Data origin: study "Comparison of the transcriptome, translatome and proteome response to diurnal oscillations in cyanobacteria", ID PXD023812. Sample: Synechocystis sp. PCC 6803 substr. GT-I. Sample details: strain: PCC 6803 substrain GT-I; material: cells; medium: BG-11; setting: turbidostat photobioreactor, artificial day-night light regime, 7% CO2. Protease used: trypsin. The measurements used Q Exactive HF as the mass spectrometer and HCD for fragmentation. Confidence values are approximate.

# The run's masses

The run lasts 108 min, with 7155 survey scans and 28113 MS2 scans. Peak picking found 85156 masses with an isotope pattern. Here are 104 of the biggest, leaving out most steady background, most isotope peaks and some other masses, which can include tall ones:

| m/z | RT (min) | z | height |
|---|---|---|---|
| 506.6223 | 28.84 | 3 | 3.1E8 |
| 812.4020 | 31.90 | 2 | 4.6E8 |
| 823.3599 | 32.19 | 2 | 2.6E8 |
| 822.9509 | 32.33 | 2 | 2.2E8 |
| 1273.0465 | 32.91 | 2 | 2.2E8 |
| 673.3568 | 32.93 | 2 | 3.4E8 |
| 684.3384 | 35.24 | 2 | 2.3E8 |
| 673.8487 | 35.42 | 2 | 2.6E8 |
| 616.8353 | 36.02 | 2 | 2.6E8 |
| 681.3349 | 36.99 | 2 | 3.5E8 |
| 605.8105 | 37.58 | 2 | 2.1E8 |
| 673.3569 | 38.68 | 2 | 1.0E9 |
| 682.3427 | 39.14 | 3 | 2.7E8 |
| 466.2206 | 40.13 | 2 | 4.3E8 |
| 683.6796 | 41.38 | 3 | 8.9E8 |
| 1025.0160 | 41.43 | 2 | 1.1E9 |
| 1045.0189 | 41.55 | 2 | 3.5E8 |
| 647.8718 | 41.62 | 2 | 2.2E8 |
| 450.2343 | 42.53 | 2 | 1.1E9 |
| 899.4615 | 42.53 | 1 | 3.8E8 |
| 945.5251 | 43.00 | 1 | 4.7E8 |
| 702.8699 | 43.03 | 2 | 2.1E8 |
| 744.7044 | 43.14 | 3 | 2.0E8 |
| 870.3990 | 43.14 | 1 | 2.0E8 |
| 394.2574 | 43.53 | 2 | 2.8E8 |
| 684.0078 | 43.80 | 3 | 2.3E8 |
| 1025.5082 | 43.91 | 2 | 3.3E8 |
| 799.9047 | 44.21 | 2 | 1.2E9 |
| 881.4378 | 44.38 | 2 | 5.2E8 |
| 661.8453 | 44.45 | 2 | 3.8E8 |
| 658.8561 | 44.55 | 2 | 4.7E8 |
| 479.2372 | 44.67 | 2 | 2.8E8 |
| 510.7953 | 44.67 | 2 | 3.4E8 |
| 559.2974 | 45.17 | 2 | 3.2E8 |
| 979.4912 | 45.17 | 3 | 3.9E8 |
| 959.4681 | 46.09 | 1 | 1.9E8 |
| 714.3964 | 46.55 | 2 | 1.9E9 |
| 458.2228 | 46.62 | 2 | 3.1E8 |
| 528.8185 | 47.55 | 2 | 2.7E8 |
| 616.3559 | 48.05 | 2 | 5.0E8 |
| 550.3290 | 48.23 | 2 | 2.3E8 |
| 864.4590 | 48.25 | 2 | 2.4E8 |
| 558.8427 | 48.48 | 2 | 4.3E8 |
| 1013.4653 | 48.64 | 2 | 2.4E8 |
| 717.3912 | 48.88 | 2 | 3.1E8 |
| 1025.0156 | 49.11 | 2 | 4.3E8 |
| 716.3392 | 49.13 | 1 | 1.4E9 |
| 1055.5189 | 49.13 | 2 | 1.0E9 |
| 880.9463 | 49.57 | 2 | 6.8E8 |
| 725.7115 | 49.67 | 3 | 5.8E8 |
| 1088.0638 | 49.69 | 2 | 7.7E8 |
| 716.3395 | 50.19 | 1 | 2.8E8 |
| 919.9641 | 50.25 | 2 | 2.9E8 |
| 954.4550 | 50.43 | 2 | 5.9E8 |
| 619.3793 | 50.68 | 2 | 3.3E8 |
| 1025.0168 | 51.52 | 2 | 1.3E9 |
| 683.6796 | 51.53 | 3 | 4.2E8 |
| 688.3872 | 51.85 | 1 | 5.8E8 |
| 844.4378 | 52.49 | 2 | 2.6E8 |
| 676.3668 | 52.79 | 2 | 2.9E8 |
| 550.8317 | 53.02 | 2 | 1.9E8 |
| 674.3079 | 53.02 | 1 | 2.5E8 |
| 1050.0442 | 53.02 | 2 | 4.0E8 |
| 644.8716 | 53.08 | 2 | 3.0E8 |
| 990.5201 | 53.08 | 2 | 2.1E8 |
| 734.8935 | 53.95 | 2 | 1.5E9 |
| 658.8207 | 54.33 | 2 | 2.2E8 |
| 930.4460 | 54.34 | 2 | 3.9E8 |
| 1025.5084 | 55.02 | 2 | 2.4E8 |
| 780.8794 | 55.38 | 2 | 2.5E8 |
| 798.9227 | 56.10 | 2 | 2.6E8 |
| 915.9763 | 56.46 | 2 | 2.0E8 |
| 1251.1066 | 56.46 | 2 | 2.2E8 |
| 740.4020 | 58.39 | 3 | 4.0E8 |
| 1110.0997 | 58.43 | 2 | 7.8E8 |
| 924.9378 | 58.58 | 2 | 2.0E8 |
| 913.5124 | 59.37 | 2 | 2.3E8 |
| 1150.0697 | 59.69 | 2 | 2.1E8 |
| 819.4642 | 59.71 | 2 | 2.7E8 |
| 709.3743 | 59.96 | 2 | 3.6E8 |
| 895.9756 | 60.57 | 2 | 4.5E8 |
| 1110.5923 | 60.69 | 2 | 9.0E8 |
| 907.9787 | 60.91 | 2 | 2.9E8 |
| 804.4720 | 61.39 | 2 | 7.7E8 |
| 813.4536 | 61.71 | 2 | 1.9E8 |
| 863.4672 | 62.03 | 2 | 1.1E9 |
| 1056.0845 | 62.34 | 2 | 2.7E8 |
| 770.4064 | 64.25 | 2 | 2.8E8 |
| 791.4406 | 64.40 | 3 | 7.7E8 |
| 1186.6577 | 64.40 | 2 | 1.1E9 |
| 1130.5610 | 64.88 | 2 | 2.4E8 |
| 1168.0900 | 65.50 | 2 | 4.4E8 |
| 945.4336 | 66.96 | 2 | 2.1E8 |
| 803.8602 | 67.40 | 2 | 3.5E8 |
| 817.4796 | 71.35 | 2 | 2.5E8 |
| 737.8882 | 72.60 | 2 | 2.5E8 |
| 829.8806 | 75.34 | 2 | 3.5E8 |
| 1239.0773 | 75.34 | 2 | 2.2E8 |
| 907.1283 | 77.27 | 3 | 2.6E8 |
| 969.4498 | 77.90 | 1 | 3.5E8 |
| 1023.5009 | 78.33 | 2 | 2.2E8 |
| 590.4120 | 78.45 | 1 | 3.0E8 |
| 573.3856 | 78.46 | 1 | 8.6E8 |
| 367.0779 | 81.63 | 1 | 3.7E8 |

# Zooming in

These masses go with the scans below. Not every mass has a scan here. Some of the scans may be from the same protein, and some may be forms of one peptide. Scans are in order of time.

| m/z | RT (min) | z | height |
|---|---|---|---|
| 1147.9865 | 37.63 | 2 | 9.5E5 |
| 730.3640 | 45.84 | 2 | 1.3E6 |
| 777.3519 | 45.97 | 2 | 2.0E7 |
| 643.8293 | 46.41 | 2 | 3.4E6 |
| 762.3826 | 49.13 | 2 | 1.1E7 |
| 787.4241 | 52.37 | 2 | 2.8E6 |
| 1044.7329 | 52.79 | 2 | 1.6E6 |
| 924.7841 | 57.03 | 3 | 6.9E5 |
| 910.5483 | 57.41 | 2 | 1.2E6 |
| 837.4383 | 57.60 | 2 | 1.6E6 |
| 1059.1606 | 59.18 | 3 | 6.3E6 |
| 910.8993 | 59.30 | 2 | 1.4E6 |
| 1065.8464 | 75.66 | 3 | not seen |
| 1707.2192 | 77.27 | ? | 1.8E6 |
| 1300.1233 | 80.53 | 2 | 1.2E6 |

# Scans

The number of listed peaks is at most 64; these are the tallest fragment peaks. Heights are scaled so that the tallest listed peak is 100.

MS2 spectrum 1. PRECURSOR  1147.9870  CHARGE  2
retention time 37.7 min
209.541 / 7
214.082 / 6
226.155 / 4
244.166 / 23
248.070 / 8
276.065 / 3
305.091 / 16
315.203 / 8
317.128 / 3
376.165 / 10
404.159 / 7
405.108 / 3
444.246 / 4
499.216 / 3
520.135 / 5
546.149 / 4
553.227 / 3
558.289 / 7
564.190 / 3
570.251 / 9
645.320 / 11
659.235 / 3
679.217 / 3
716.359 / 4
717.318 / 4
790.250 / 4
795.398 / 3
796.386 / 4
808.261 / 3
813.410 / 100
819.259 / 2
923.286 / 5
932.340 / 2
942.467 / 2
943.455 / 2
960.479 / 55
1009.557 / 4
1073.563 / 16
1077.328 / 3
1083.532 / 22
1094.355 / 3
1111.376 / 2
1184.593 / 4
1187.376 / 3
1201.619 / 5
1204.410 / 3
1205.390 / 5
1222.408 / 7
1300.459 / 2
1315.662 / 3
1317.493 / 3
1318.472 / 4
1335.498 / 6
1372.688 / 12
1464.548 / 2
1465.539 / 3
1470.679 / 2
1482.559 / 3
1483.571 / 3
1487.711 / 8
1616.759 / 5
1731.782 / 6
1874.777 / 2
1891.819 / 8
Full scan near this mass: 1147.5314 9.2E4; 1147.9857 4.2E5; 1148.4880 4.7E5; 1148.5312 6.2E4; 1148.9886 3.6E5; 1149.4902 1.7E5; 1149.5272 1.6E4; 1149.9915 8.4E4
Suggested sequence: SC[+57.0215]GVC[+57.0215]DEDGNQIFPASNEAPK - 0.99
Peak assignments: y2-H2O at 226.155, y2 at 244.166, b2 at 248.070, internal C[+57.0215]D at 276.065, b3 at 305.091, y3 at 315.203, internal C[+57.0215]GV at 317.128, a4 at 376.165, b4 at 404.159, internal C[+57.0215]DE at 405.108, y4 at 444.246, internal PASNE at 499.216, internal C[+57.0215]DED at 520.135, y5 at 558.289, b5 at 564.190, internal PASNEA at 570.251, y6 at 645.320, b6 at 679.217, y7 at 716.359, b7-H2O at 790.250, y8-H2O at 795.398, y8-NH3 at 796.386, b7 at 808.261, y8 at 813.410, b8 at 923.286, y9-H2O at 942.467, y9-NH3 at 943.455, y9 at 960.479, y10 at 1073.563, b10-NH3 at 1077.328, b10 at 1094.355, y11-NH3 at 1184.593, y11 at 1201.619, b11-H2O at 1204.410, b11-NH3 at 1205.390, b11 at 1222.408, y12 at 1315.662, b12-H2O at 1317.493, b12-NH3 at 1318.472, b12 at 1335.498, y13 at 1372.688, b13-H2O at 1464.548, b13-NH3 at 1465.539, y14-NH3 at 1470.679, b13 at 1482.559, b13 isotope at 1483.571, y14 at 1487.711, y15 at 1616.759, y16 at 1731.782, y17-NH3 at 1874.777, y17 at 1891.819

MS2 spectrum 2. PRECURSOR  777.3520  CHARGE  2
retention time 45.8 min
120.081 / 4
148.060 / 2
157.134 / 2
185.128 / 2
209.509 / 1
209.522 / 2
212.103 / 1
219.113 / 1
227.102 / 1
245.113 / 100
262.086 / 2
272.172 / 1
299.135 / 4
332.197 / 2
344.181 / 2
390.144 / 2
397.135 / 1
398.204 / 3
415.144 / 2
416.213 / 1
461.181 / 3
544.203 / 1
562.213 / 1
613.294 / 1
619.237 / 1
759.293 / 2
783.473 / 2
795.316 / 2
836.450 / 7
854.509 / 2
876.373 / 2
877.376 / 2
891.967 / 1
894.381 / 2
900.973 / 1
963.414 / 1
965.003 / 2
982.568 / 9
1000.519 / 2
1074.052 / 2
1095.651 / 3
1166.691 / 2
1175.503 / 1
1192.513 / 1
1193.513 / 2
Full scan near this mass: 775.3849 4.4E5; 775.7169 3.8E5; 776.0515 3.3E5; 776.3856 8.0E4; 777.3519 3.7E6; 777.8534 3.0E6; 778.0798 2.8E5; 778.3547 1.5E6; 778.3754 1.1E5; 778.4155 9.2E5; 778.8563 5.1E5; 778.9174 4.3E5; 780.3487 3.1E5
Suggested sequence: ETDSFGSAVSGATVPE - 0.90
Peak assignments: immonium F at 120.081, y1 at 148.060, y2-H2O at 227.102, y2 at 245.113, y3 at 344.181, b4-H2O at 415.144, b5-H2O at 562.213, b6-H2O at 619.237, b8 at 795.316, b9-H2O at 876.373, b9-H2O isotope at 877.376, b9 at 894.381, b10-H2O at 963.414, b13-H2O at 1192.513

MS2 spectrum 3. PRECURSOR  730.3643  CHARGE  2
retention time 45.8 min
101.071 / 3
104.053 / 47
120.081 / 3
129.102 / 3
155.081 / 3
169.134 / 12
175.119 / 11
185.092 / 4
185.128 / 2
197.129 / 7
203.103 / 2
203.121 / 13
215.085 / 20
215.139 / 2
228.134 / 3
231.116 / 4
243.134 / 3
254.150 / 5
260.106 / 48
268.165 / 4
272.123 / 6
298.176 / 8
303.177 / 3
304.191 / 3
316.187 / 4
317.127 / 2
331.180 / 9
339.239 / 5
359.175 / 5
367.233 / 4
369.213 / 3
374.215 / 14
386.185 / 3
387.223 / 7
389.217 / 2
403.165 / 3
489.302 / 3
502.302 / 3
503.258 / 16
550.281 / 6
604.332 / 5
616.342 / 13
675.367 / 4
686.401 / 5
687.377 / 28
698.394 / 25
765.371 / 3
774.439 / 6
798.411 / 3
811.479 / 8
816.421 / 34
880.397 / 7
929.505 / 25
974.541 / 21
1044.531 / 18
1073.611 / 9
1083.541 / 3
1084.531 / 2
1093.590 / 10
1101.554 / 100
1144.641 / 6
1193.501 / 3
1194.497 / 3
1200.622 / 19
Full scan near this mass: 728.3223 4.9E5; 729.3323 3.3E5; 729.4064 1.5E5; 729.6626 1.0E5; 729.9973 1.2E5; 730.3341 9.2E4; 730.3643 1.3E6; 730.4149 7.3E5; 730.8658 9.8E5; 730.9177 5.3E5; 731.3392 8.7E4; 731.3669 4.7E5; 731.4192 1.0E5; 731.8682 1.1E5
Suggested sequence: GAMVGDLEALEAQR - 0.99
Peak assignments: a2 at 101.071, immonium M at 104.053, y1 at 175.119, internal AL at 185.128, internal MV-CO at 203.121, internal LE-CO at 215.139, internal MV at 231.116, internal LE at 243.134, b3 at 260.106, internal VGD at 272.123, y2 at 303.177, a4 at 331.180, b4 at 359.175, y3 at 374.215, internal MVGD at 403.165, y4 at 503.258, y5 at 616.342, y6 at 687.377, y7-H2O at 798.411, y7 at 816.421, y8 at 929.505, y9 at 1044.531, y10-H2O at 1083.541, y10-NH3 at 1084.531, y10 at 1101.554, y11 at 1200.622

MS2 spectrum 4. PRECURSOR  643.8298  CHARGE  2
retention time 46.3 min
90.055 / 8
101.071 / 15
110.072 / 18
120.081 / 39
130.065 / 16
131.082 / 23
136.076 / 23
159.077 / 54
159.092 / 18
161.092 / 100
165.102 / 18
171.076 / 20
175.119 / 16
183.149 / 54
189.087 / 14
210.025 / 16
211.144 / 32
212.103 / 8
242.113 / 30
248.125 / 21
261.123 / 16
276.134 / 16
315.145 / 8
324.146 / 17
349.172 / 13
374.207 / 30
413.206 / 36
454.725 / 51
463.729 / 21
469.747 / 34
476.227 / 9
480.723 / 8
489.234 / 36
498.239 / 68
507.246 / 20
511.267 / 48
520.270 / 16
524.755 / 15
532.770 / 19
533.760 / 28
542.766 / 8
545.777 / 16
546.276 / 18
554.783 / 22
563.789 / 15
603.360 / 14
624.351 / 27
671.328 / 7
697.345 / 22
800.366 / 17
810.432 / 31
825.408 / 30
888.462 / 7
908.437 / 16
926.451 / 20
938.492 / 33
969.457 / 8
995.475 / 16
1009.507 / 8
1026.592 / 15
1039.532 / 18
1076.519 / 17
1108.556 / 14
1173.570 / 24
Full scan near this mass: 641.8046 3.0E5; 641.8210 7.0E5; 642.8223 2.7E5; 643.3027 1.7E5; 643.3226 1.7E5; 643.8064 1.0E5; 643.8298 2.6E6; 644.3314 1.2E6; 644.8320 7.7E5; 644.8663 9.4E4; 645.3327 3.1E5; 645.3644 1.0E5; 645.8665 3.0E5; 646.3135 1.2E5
Suggested sequence: LPYLHWQTSAA - 0.99
Peak assignments: y1 at 90.055, immonium Q at 101.071, immonium H at 110.072, internal SA-CO at 131.082, immonium Y at 136.076, internal SA at 159.077, immonium W at 159.092, y2 at 161.092, internal TS-H2O at 171.076, a2 at 183.149, internal TS at 189.087, b2 at 211.144, y3 at 248.125, internal PY at 261.123, internal WQ at 315.145, internal HW at 324.146, y4 at 349.172, b3 at 374.207, b7++ at 469.747, b8-H2O++ at 511.267, b8++ at 520.270, b9-H2O++ at 554.783, b9++ at 563.789, b5 at 624.351, internal PYLHW at 697.345, y7 at 800.366, b6 at 810.432, internal PYLHWQ at 825.408, b7 at 938.492, b8 at 1039.532, y9 at 1076.519, b9-H2O at 1108.556, y10 at 1173.570

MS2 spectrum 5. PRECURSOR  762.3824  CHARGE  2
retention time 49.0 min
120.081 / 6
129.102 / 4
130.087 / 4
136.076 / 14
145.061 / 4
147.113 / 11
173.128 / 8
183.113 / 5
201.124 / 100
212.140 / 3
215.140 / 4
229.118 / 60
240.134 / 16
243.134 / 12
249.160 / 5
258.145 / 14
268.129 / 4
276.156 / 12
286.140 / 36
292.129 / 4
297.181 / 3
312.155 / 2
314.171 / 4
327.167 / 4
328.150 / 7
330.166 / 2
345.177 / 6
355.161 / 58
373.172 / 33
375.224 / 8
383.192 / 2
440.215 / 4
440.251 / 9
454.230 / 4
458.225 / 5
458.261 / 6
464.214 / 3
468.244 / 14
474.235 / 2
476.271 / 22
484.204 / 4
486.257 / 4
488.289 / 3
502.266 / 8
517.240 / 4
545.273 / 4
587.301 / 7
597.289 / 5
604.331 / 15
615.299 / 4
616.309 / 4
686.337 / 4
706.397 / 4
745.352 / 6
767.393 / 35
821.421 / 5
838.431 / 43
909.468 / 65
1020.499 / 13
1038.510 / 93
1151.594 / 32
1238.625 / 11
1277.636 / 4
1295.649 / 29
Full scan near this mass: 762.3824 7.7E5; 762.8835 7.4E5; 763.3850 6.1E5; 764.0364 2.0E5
Suggested sequence: DLGSIEAAYQTVEK - 0.99
Peak assignments: y1-H2O at 129.102, y1-NH3 at 130.087, immonium Y at 136.076, internal GS at 145.061, y1 at 147.113, a2 at 201.124, internal IE-CO at 215.140, b2 at 229.118, internal IE at 243.134, a3 at 258.145, b3-H2O at 268.129, y2 at 276.156, b3 at 286.140, internal YQ at 292.129, internal SIE-H2O at 312.155, internal IEA at 314.171, internal SIE at 330.166, a4 at 345.177, b4-H2O at 355.161, b4 at 373.172, y3 at 375.224, internal QTVE at 458.225, y4-H2O at 458.261, internal AYQT at 464.214, b5-H2O at 468.244, y4 at 476.271, b5 at 486.257, y5-NH3 at 587.301, b6-H2O at 597.289, y5 at 604.331, b6 at 615.299, b7 at 686.337, y6 at 767.393, y7 at 838.431, y8 at 909.468, y9-H2O at 1020.499, y9 at 1038.510, y10 at 1151.594, y11 at 1238.625, y12-H2O at 1277.636, y12 at 1295.649

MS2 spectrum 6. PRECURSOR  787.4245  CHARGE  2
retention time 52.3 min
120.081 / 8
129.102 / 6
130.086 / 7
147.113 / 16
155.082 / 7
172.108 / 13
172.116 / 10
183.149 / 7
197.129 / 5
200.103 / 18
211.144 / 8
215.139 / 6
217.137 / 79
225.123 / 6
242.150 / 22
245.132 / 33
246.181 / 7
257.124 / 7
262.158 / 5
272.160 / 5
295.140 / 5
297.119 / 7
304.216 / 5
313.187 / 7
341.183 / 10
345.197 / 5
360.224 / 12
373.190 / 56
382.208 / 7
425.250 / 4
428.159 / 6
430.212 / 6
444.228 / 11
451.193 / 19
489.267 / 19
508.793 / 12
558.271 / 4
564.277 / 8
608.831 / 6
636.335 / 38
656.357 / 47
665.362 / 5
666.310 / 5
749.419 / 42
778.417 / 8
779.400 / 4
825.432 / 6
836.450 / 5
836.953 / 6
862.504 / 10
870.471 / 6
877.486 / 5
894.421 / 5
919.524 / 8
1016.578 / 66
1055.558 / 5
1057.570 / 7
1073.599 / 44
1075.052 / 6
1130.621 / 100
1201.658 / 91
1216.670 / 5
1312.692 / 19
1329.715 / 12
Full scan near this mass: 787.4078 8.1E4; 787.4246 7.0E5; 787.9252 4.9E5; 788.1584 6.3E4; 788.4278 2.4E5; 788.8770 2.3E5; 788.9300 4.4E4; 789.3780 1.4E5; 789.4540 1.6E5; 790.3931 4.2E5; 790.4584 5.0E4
Suggested sequence: MLQAGGPGLLFENVK - 0.99
Peak assignments: immonium F at 120.081, y1-H2O at 129.102, y1-NH3 at 130.086, y1 at 147.113, internal GP at 155.082, internal QA-CO at 172.108, internal QA at 200.103, a2 at 217.137, internal LQ at 242.150, b2 at 245.132, y2 at 246.181, internal QAG at 257.124, internal LQA at 313.187, a3 at 345.197, y3 at 360.224, b3 at 373.190, b4 at 444.228, y4 at 489.267, y9++ at 508.793, b6 at 558.271, y5 at 636.335, y13-H2O++ at 656.357, y13++ at 665.362, y6 at 749.419, prec-H2O++ at 778.417, b9 at 825.432, y7 at 862.504, y8 at 919.524, y9 at 1016.578, y10 at 1073.599, y11 at 1130.621, y12 at 1201.658, y13-NH3 at 1312.692, y13 at 1329.715

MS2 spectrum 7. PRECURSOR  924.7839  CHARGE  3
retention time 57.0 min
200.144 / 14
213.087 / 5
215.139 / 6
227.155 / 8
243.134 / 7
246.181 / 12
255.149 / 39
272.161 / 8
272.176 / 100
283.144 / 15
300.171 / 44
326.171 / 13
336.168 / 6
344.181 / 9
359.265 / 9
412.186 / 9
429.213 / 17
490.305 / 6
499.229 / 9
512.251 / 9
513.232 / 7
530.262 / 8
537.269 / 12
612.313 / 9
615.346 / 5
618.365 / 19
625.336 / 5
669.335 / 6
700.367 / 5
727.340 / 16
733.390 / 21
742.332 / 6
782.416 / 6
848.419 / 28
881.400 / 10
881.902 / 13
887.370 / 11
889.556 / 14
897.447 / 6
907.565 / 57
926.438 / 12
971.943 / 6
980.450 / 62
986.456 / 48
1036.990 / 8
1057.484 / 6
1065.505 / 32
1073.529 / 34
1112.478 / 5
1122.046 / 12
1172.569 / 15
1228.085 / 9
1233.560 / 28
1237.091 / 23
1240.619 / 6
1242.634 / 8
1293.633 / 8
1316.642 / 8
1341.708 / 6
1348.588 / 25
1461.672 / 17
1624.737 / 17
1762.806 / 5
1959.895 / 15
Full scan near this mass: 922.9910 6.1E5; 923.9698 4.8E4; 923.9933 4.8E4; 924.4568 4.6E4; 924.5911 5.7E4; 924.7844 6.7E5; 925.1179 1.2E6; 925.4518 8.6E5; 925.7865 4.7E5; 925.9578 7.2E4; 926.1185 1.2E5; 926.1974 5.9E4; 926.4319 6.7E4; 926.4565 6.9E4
Suggested sequence: WLETLGIPTHYIDC[+57.0215]PQN[+0.9840]DQMLVK - 0.98
Peak assignments: internal TL at 215.139, internal LE at 243.134, y2 at 246.181, internal TLG at 272.161, a2 at 272.176, b2 at 300.171, internal LET-H2O at 326.171, internal PTH at 336.168, internal LET at 344.181, y3 at 359.265, b3 at 429.213, y4 at 490.305, internal PTHY at 499.229, b4-H2O at 512.251, b4 at 530.262, y9++ at 537.269, internal PTHYI at 612.313, y5 at 618.365, b5-H2O at 625.336, b6 at 700.367, internal PTHYID at 727.340, y6 at 733.390, y7 at 848.419, y14++ at 881.400, y14++ isotope at 881.902, y16-NH3++ at 971.943, y16++ at 980.450, y17++ at 1036.990, y18++ at 1065.505, y9 at 1073.529, y19++ at 1122.046, y20++ at 1172.569, y21-H2O++ at 1228.085, y10 at 1233.560, y21++ at 1237.091, y22++ at 1293.633, y11 at 1348.588, y12 at 1461.672, y13 at 1624.737, y16 at 1959.895

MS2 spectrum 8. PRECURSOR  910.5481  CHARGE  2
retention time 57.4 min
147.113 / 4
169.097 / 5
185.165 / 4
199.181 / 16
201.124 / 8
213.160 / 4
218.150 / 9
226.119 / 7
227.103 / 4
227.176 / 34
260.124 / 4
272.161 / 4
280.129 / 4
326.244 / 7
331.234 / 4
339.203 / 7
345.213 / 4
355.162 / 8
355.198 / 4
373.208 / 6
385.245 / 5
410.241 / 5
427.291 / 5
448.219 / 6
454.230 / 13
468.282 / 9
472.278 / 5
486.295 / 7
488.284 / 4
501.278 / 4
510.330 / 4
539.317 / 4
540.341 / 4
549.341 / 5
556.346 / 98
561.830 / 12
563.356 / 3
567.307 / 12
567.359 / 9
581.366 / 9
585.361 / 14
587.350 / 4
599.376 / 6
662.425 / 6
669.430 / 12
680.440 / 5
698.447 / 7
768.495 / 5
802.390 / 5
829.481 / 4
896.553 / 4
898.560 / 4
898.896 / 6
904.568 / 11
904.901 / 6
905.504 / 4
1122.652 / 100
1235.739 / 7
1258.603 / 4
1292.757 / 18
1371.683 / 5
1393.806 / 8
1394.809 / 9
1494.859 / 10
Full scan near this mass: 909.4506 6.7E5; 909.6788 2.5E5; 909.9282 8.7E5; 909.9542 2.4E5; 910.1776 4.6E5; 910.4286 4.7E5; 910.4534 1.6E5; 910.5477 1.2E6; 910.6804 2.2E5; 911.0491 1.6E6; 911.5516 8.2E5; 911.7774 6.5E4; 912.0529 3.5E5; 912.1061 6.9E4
Suggested sequence: LLVTTGLPEQVIPQIAK - 0.99
Peak assignments: y1 at 147.113, internal LV-CO at 185.165, a2 at 199.181, y2-NH3 at 201.124, internal LV at 213.160, y2 at 218.150, internal PQ at 226.119, internal PE at 227.103, b2 at 227.176, internal TTG at 260.124, internal TGL at 272.161, b3 at 326.244, y3 at 331.234, internal IPQ at 339.203, internal PEQ at 355.162, internal TTGL at 373.208, internal PQIA at 410.241, b4 at 427.291, internal PEQV at 454.230, b5-H2O at 510.330, y5-NH3 at 539.317, y5 at 556.346, y10++ at 561.830, b6 at 585.361, y6 at 669.430, b7-H2O at 680.440, b7 at 698.447, y7 at 768.495, y8 at 896.553, y10 at 1122.652, y11 at 1235.739, y12 at 1292.757, y13 at 1393.806, y13 isotope at 1394.809, y14 at 1494.859

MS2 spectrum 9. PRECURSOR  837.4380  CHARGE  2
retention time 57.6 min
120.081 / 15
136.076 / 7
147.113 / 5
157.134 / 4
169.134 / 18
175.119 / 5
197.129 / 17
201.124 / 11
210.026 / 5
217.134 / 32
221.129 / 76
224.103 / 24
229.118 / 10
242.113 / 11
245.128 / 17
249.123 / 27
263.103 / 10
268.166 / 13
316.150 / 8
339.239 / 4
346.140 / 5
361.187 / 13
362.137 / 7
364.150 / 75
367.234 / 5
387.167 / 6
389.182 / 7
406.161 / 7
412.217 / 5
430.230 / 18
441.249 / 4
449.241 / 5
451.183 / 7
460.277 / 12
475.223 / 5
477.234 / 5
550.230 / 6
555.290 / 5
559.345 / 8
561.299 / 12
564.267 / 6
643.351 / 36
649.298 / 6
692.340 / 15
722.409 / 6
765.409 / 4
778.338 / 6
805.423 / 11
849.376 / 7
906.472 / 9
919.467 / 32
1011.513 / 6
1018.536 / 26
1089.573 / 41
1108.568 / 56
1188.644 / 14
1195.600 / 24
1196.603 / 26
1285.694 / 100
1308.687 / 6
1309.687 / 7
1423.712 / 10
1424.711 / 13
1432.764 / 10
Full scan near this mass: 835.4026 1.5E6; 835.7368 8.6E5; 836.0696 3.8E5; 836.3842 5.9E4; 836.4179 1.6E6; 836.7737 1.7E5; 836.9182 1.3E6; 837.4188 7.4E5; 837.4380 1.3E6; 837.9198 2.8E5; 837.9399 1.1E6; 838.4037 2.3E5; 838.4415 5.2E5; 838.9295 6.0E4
Suggested sequence: GSPFPVAVNLMGTVER - 0.99
Peak assignments: immonium F at 120.081, y1 at 175.119, b3-H2O at 224.103, b3 at 242.113, internal PVA at 268.166, a4 at 361.187, internal PVAV at 367.234, b4 at 389.182, internal PFPV at 441.249, y5 at 561.299, y12++ at 643.351, y6 at 692.340, y14++ at 765.409, y7 at 805.423, y8 at 919.467, y9 at 1018.536, y10 at 1089.573, y11 at 1188.644, y12 at 1285.694, y13 at 1432.764

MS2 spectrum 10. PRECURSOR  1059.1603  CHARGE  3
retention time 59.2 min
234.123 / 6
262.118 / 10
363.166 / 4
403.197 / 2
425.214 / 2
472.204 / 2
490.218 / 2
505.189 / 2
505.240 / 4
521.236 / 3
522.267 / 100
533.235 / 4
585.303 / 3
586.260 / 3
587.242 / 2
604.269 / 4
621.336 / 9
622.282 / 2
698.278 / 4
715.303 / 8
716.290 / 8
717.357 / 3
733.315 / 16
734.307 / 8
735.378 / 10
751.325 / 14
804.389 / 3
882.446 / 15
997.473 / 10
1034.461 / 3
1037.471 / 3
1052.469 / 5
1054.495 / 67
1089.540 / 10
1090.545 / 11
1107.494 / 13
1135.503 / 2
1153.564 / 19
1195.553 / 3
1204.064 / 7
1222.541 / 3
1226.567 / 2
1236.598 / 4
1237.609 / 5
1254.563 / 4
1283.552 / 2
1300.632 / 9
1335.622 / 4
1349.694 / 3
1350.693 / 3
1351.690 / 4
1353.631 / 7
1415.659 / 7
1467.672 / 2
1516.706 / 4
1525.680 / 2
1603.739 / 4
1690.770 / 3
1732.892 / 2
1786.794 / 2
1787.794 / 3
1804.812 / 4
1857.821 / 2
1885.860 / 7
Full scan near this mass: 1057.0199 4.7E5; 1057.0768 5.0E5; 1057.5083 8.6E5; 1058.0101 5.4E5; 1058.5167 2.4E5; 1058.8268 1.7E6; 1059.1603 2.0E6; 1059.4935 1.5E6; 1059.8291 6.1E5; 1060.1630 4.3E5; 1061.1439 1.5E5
Suggested sequence: unassigned

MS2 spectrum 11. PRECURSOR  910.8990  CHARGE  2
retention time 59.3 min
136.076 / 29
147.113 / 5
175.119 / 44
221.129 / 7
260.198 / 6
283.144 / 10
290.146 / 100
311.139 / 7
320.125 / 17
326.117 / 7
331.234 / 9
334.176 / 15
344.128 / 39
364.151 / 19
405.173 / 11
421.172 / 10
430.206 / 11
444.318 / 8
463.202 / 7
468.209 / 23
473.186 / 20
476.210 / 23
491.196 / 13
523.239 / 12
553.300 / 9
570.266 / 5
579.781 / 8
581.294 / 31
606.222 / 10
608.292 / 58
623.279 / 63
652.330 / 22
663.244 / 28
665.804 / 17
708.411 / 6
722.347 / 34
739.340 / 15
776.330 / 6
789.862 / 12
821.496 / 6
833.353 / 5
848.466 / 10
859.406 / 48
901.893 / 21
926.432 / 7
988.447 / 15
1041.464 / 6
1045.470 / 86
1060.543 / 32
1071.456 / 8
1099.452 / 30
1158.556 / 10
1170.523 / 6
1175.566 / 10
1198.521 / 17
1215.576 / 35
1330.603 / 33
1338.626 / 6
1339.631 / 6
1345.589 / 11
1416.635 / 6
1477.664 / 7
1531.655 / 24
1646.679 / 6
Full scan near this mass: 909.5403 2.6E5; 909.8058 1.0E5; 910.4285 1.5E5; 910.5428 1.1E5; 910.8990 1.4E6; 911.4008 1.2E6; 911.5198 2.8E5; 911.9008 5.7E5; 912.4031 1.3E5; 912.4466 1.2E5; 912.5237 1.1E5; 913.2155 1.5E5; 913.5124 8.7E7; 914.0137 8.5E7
Suggested sequence: C[+39.9949]VTFDGLGEHVFADDR - 0.75
Peak assignments: y1 at 175.119, y2 at 290.146, internal FDG at 320.125, b3-H2O at 326.117, b3 at 344.128, internal TFD at 364.151, y3 at 405.173, internal TFDG at 421.172, a4 at 463.202, b4-H2O at 473.186, y4 at 476.210, b4 at 491.196, y9++ at 523.239, y10++ at 579.781, b5 at 606.222, y11++ at 608.292, y5 at 623.279, b6 at 663.244, y12++ at 665.804, y6 at 722.347, y13++ at 739.340, b7 at 776.330, y14++ at 789.862, b8 at 833.353, y7 at 859.406, prec-H2O++ at 901.893, y8 at 988.447, y9 at 1045.470, a10 at 1071.456, b10 at 1099.452, y10 at 1158.556, a11 at 1170.523, b11 at 1198.521, y11 at 1215.576, y12 at 1330.603, b12 at 1345.589, b13 at 1416.635, y13 at 1477.664, b14 at 1531.655, b15 at 1646.679

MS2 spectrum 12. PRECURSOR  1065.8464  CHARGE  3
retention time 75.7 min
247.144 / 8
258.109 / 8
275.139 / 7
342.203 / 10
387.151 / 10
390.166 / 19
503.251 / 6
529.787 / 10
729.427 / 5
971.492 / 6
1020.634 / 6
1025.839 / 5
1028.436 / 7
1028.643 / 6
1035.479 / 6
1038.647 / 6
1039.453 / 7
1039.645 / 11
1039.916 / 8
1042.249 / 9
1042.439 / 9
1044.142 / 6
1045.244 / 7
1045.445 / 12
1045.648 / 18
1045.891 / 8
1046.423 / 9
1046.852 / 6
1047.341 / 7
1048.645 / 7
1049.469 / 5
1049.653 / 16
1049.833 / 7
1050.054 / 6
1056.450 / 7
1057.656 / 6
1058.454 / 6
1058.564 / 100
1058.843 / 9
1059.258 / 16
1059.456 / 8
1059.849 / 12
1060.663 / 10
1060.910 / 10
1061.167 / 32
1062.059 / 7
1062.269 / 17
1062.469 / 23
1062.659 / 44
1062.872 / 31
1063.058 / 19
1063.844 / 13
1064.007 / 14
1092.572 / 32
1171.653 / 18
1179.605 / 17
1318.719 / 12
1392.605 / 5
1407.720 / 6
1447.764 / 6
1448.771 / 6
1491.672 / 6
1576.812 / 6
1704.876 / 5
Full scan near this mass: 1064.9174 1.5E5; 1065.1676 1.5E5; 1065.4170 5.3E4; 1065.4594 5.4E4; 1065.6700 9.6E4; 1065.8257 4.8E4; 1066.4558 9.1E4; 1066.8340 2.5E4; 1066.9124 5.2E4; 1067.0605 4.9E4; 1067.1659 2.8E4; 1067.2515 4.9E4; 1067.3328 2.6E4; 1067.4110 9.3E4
Suggested sequence: IVELAN[+0.9840]GC[+57.0215]LC[+57.0215]C[+57.0215]TVQEEFLPTMQALLER - 0.85
Peak assignments: b3 at 342.203, internal QEE at 387.151, y9++ at 529.787, y6 at 729.427, b9 at 971.492, y9 at 1058.564, prec-H2O+++ at 1059.849, y10 at 1171.653, y11 at 1318.719, b12 at 1392.605, y12 at 1447.764, y12 isotope at 1448.771, b13 at 1491.672, y13 at 1576.812, y14 at 1704.876

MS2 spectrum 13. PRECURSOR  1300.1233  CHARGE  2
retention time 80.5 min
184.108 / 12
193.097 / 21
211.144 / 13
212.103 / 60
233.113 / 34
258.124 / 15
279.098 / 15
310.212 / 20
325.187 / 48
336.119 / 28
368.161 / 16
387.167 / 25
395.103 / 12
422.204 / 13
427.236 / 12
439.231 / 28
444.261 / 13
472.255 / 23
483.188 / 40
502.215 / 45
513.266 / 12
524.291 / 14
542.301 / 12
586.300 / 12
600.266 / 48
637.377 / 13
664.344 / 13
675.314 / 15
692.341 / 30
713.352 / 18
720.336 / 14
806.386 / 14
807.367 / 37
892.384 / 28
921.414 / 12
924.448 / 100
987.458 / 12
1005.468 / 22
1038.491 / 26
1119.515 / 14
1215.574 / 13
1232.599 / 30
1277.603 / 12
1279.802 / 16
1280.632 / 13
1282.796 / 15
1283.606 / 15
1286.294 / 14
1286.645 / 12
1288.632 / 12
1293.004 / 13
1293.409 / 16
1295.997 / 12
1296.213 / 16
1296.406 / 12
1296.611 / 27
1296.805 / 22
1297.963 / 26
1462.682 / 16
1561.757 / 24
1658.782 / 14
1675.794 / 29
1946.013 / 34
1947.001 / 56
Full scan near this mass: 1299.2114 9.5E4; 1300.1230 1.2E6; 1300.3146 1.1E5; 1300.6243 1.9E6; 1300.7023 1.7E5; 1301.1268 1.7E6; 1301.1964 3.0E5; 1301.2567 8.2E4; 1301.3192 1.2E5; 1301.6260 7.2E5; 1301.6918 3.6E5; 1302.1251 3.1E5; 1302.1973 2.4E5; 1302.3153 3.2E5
Suggested sequence: WAEYGLGDINLTEVNPNLFGYDV - 0.99
Peak assignments: y2 at 233.113, b2 at 258.124, internal PNL at 325.187, internal GYD at 336.119, internal FGY at 368.161, b3 at 387.167, internal NPNL at 439.231, internal PNLF at 472.255, internal FGYD at 483.188, y5 at 600.266, a6 at 692.341, y6 at 713.352, b6 at 720.336, b8 at 892.384, y8 at 924.448, b9-H2O at 987.458, b9 at 1005.468, y9 at 1038.491, b10 at 1119.515, b11-NH3 at 1215.574, b11 at 1232.599, b13 at 1462.682, b14 at 1561.757, b15-NH3 at 1658.782, b15 at 1675.794

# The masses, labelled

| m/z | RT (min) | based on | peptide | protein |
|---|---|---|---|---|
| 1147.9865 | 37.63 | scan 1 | SC[+57.0215]GVC[+57.0215]DEDGNQIFPASNEAPK | cobW |
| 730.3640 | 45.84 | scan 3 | GAMVGDLEALEAQR | cobW |
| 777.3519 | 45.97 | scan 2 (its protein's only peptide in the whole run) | ETDSFGSAVSGATVPE | sll0108 (rests on one peptide) |
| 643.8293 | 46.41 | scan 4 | LPYLHWQTSAA | leuD |
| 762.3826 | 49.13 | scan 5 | DLGSIEAAYQTVEK | purC |
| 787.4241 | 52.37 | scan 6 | MLQAGGPGLLFENVK | sll0936 |
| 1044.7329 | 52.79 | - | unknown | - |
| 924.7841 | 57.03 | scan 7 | WLETLGIPTHYIDC[+57.0215]PQN[+0.9840]DQMLVK | purC |
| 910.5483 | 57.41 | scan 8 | LLVTTGLPEQVIPQIAK | cry |
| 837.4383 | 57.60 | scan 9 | GSPFPVAVNLMGTVER | sll0936 |
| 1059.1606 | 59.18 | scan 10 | unknown | - |
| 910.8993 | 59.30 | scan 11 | C[+39.9949]VTFDGLGEHVFADDR (uncertain) | leuD, if the peptide is right |
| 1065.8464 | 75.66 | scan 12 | IVELAN[+0.9840]GC[+57.0215]LC[+57.0215]C[+57.0215]TVQEEFLPTMQALLER | cobW |
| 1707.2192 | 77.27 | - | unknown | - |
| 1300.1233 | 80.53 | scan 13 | WAEYGLGDINLTEVNPNLFGYDV | sll0936 |

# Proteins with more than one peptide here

- Scans 1, 3 and 12: 3 peptides of CobW protein (cobW, Q55822). These scans cover residues 52-99 and 149-162 of its 352 residues.
- Scans 5 and 7: 2 peptides of Phosphoribosylaminoimidazole-succinocarboxamide synthase (purC, P73471). These scans cover residues 73-95 and 235-248 of its 264 residues.
- Scans 6, 9 and 13: 3 peptides of Uncharacterized protein sll0936 (sll0936, P72861). These scans cover residues 38-68 and 479-501 of its 501 residues.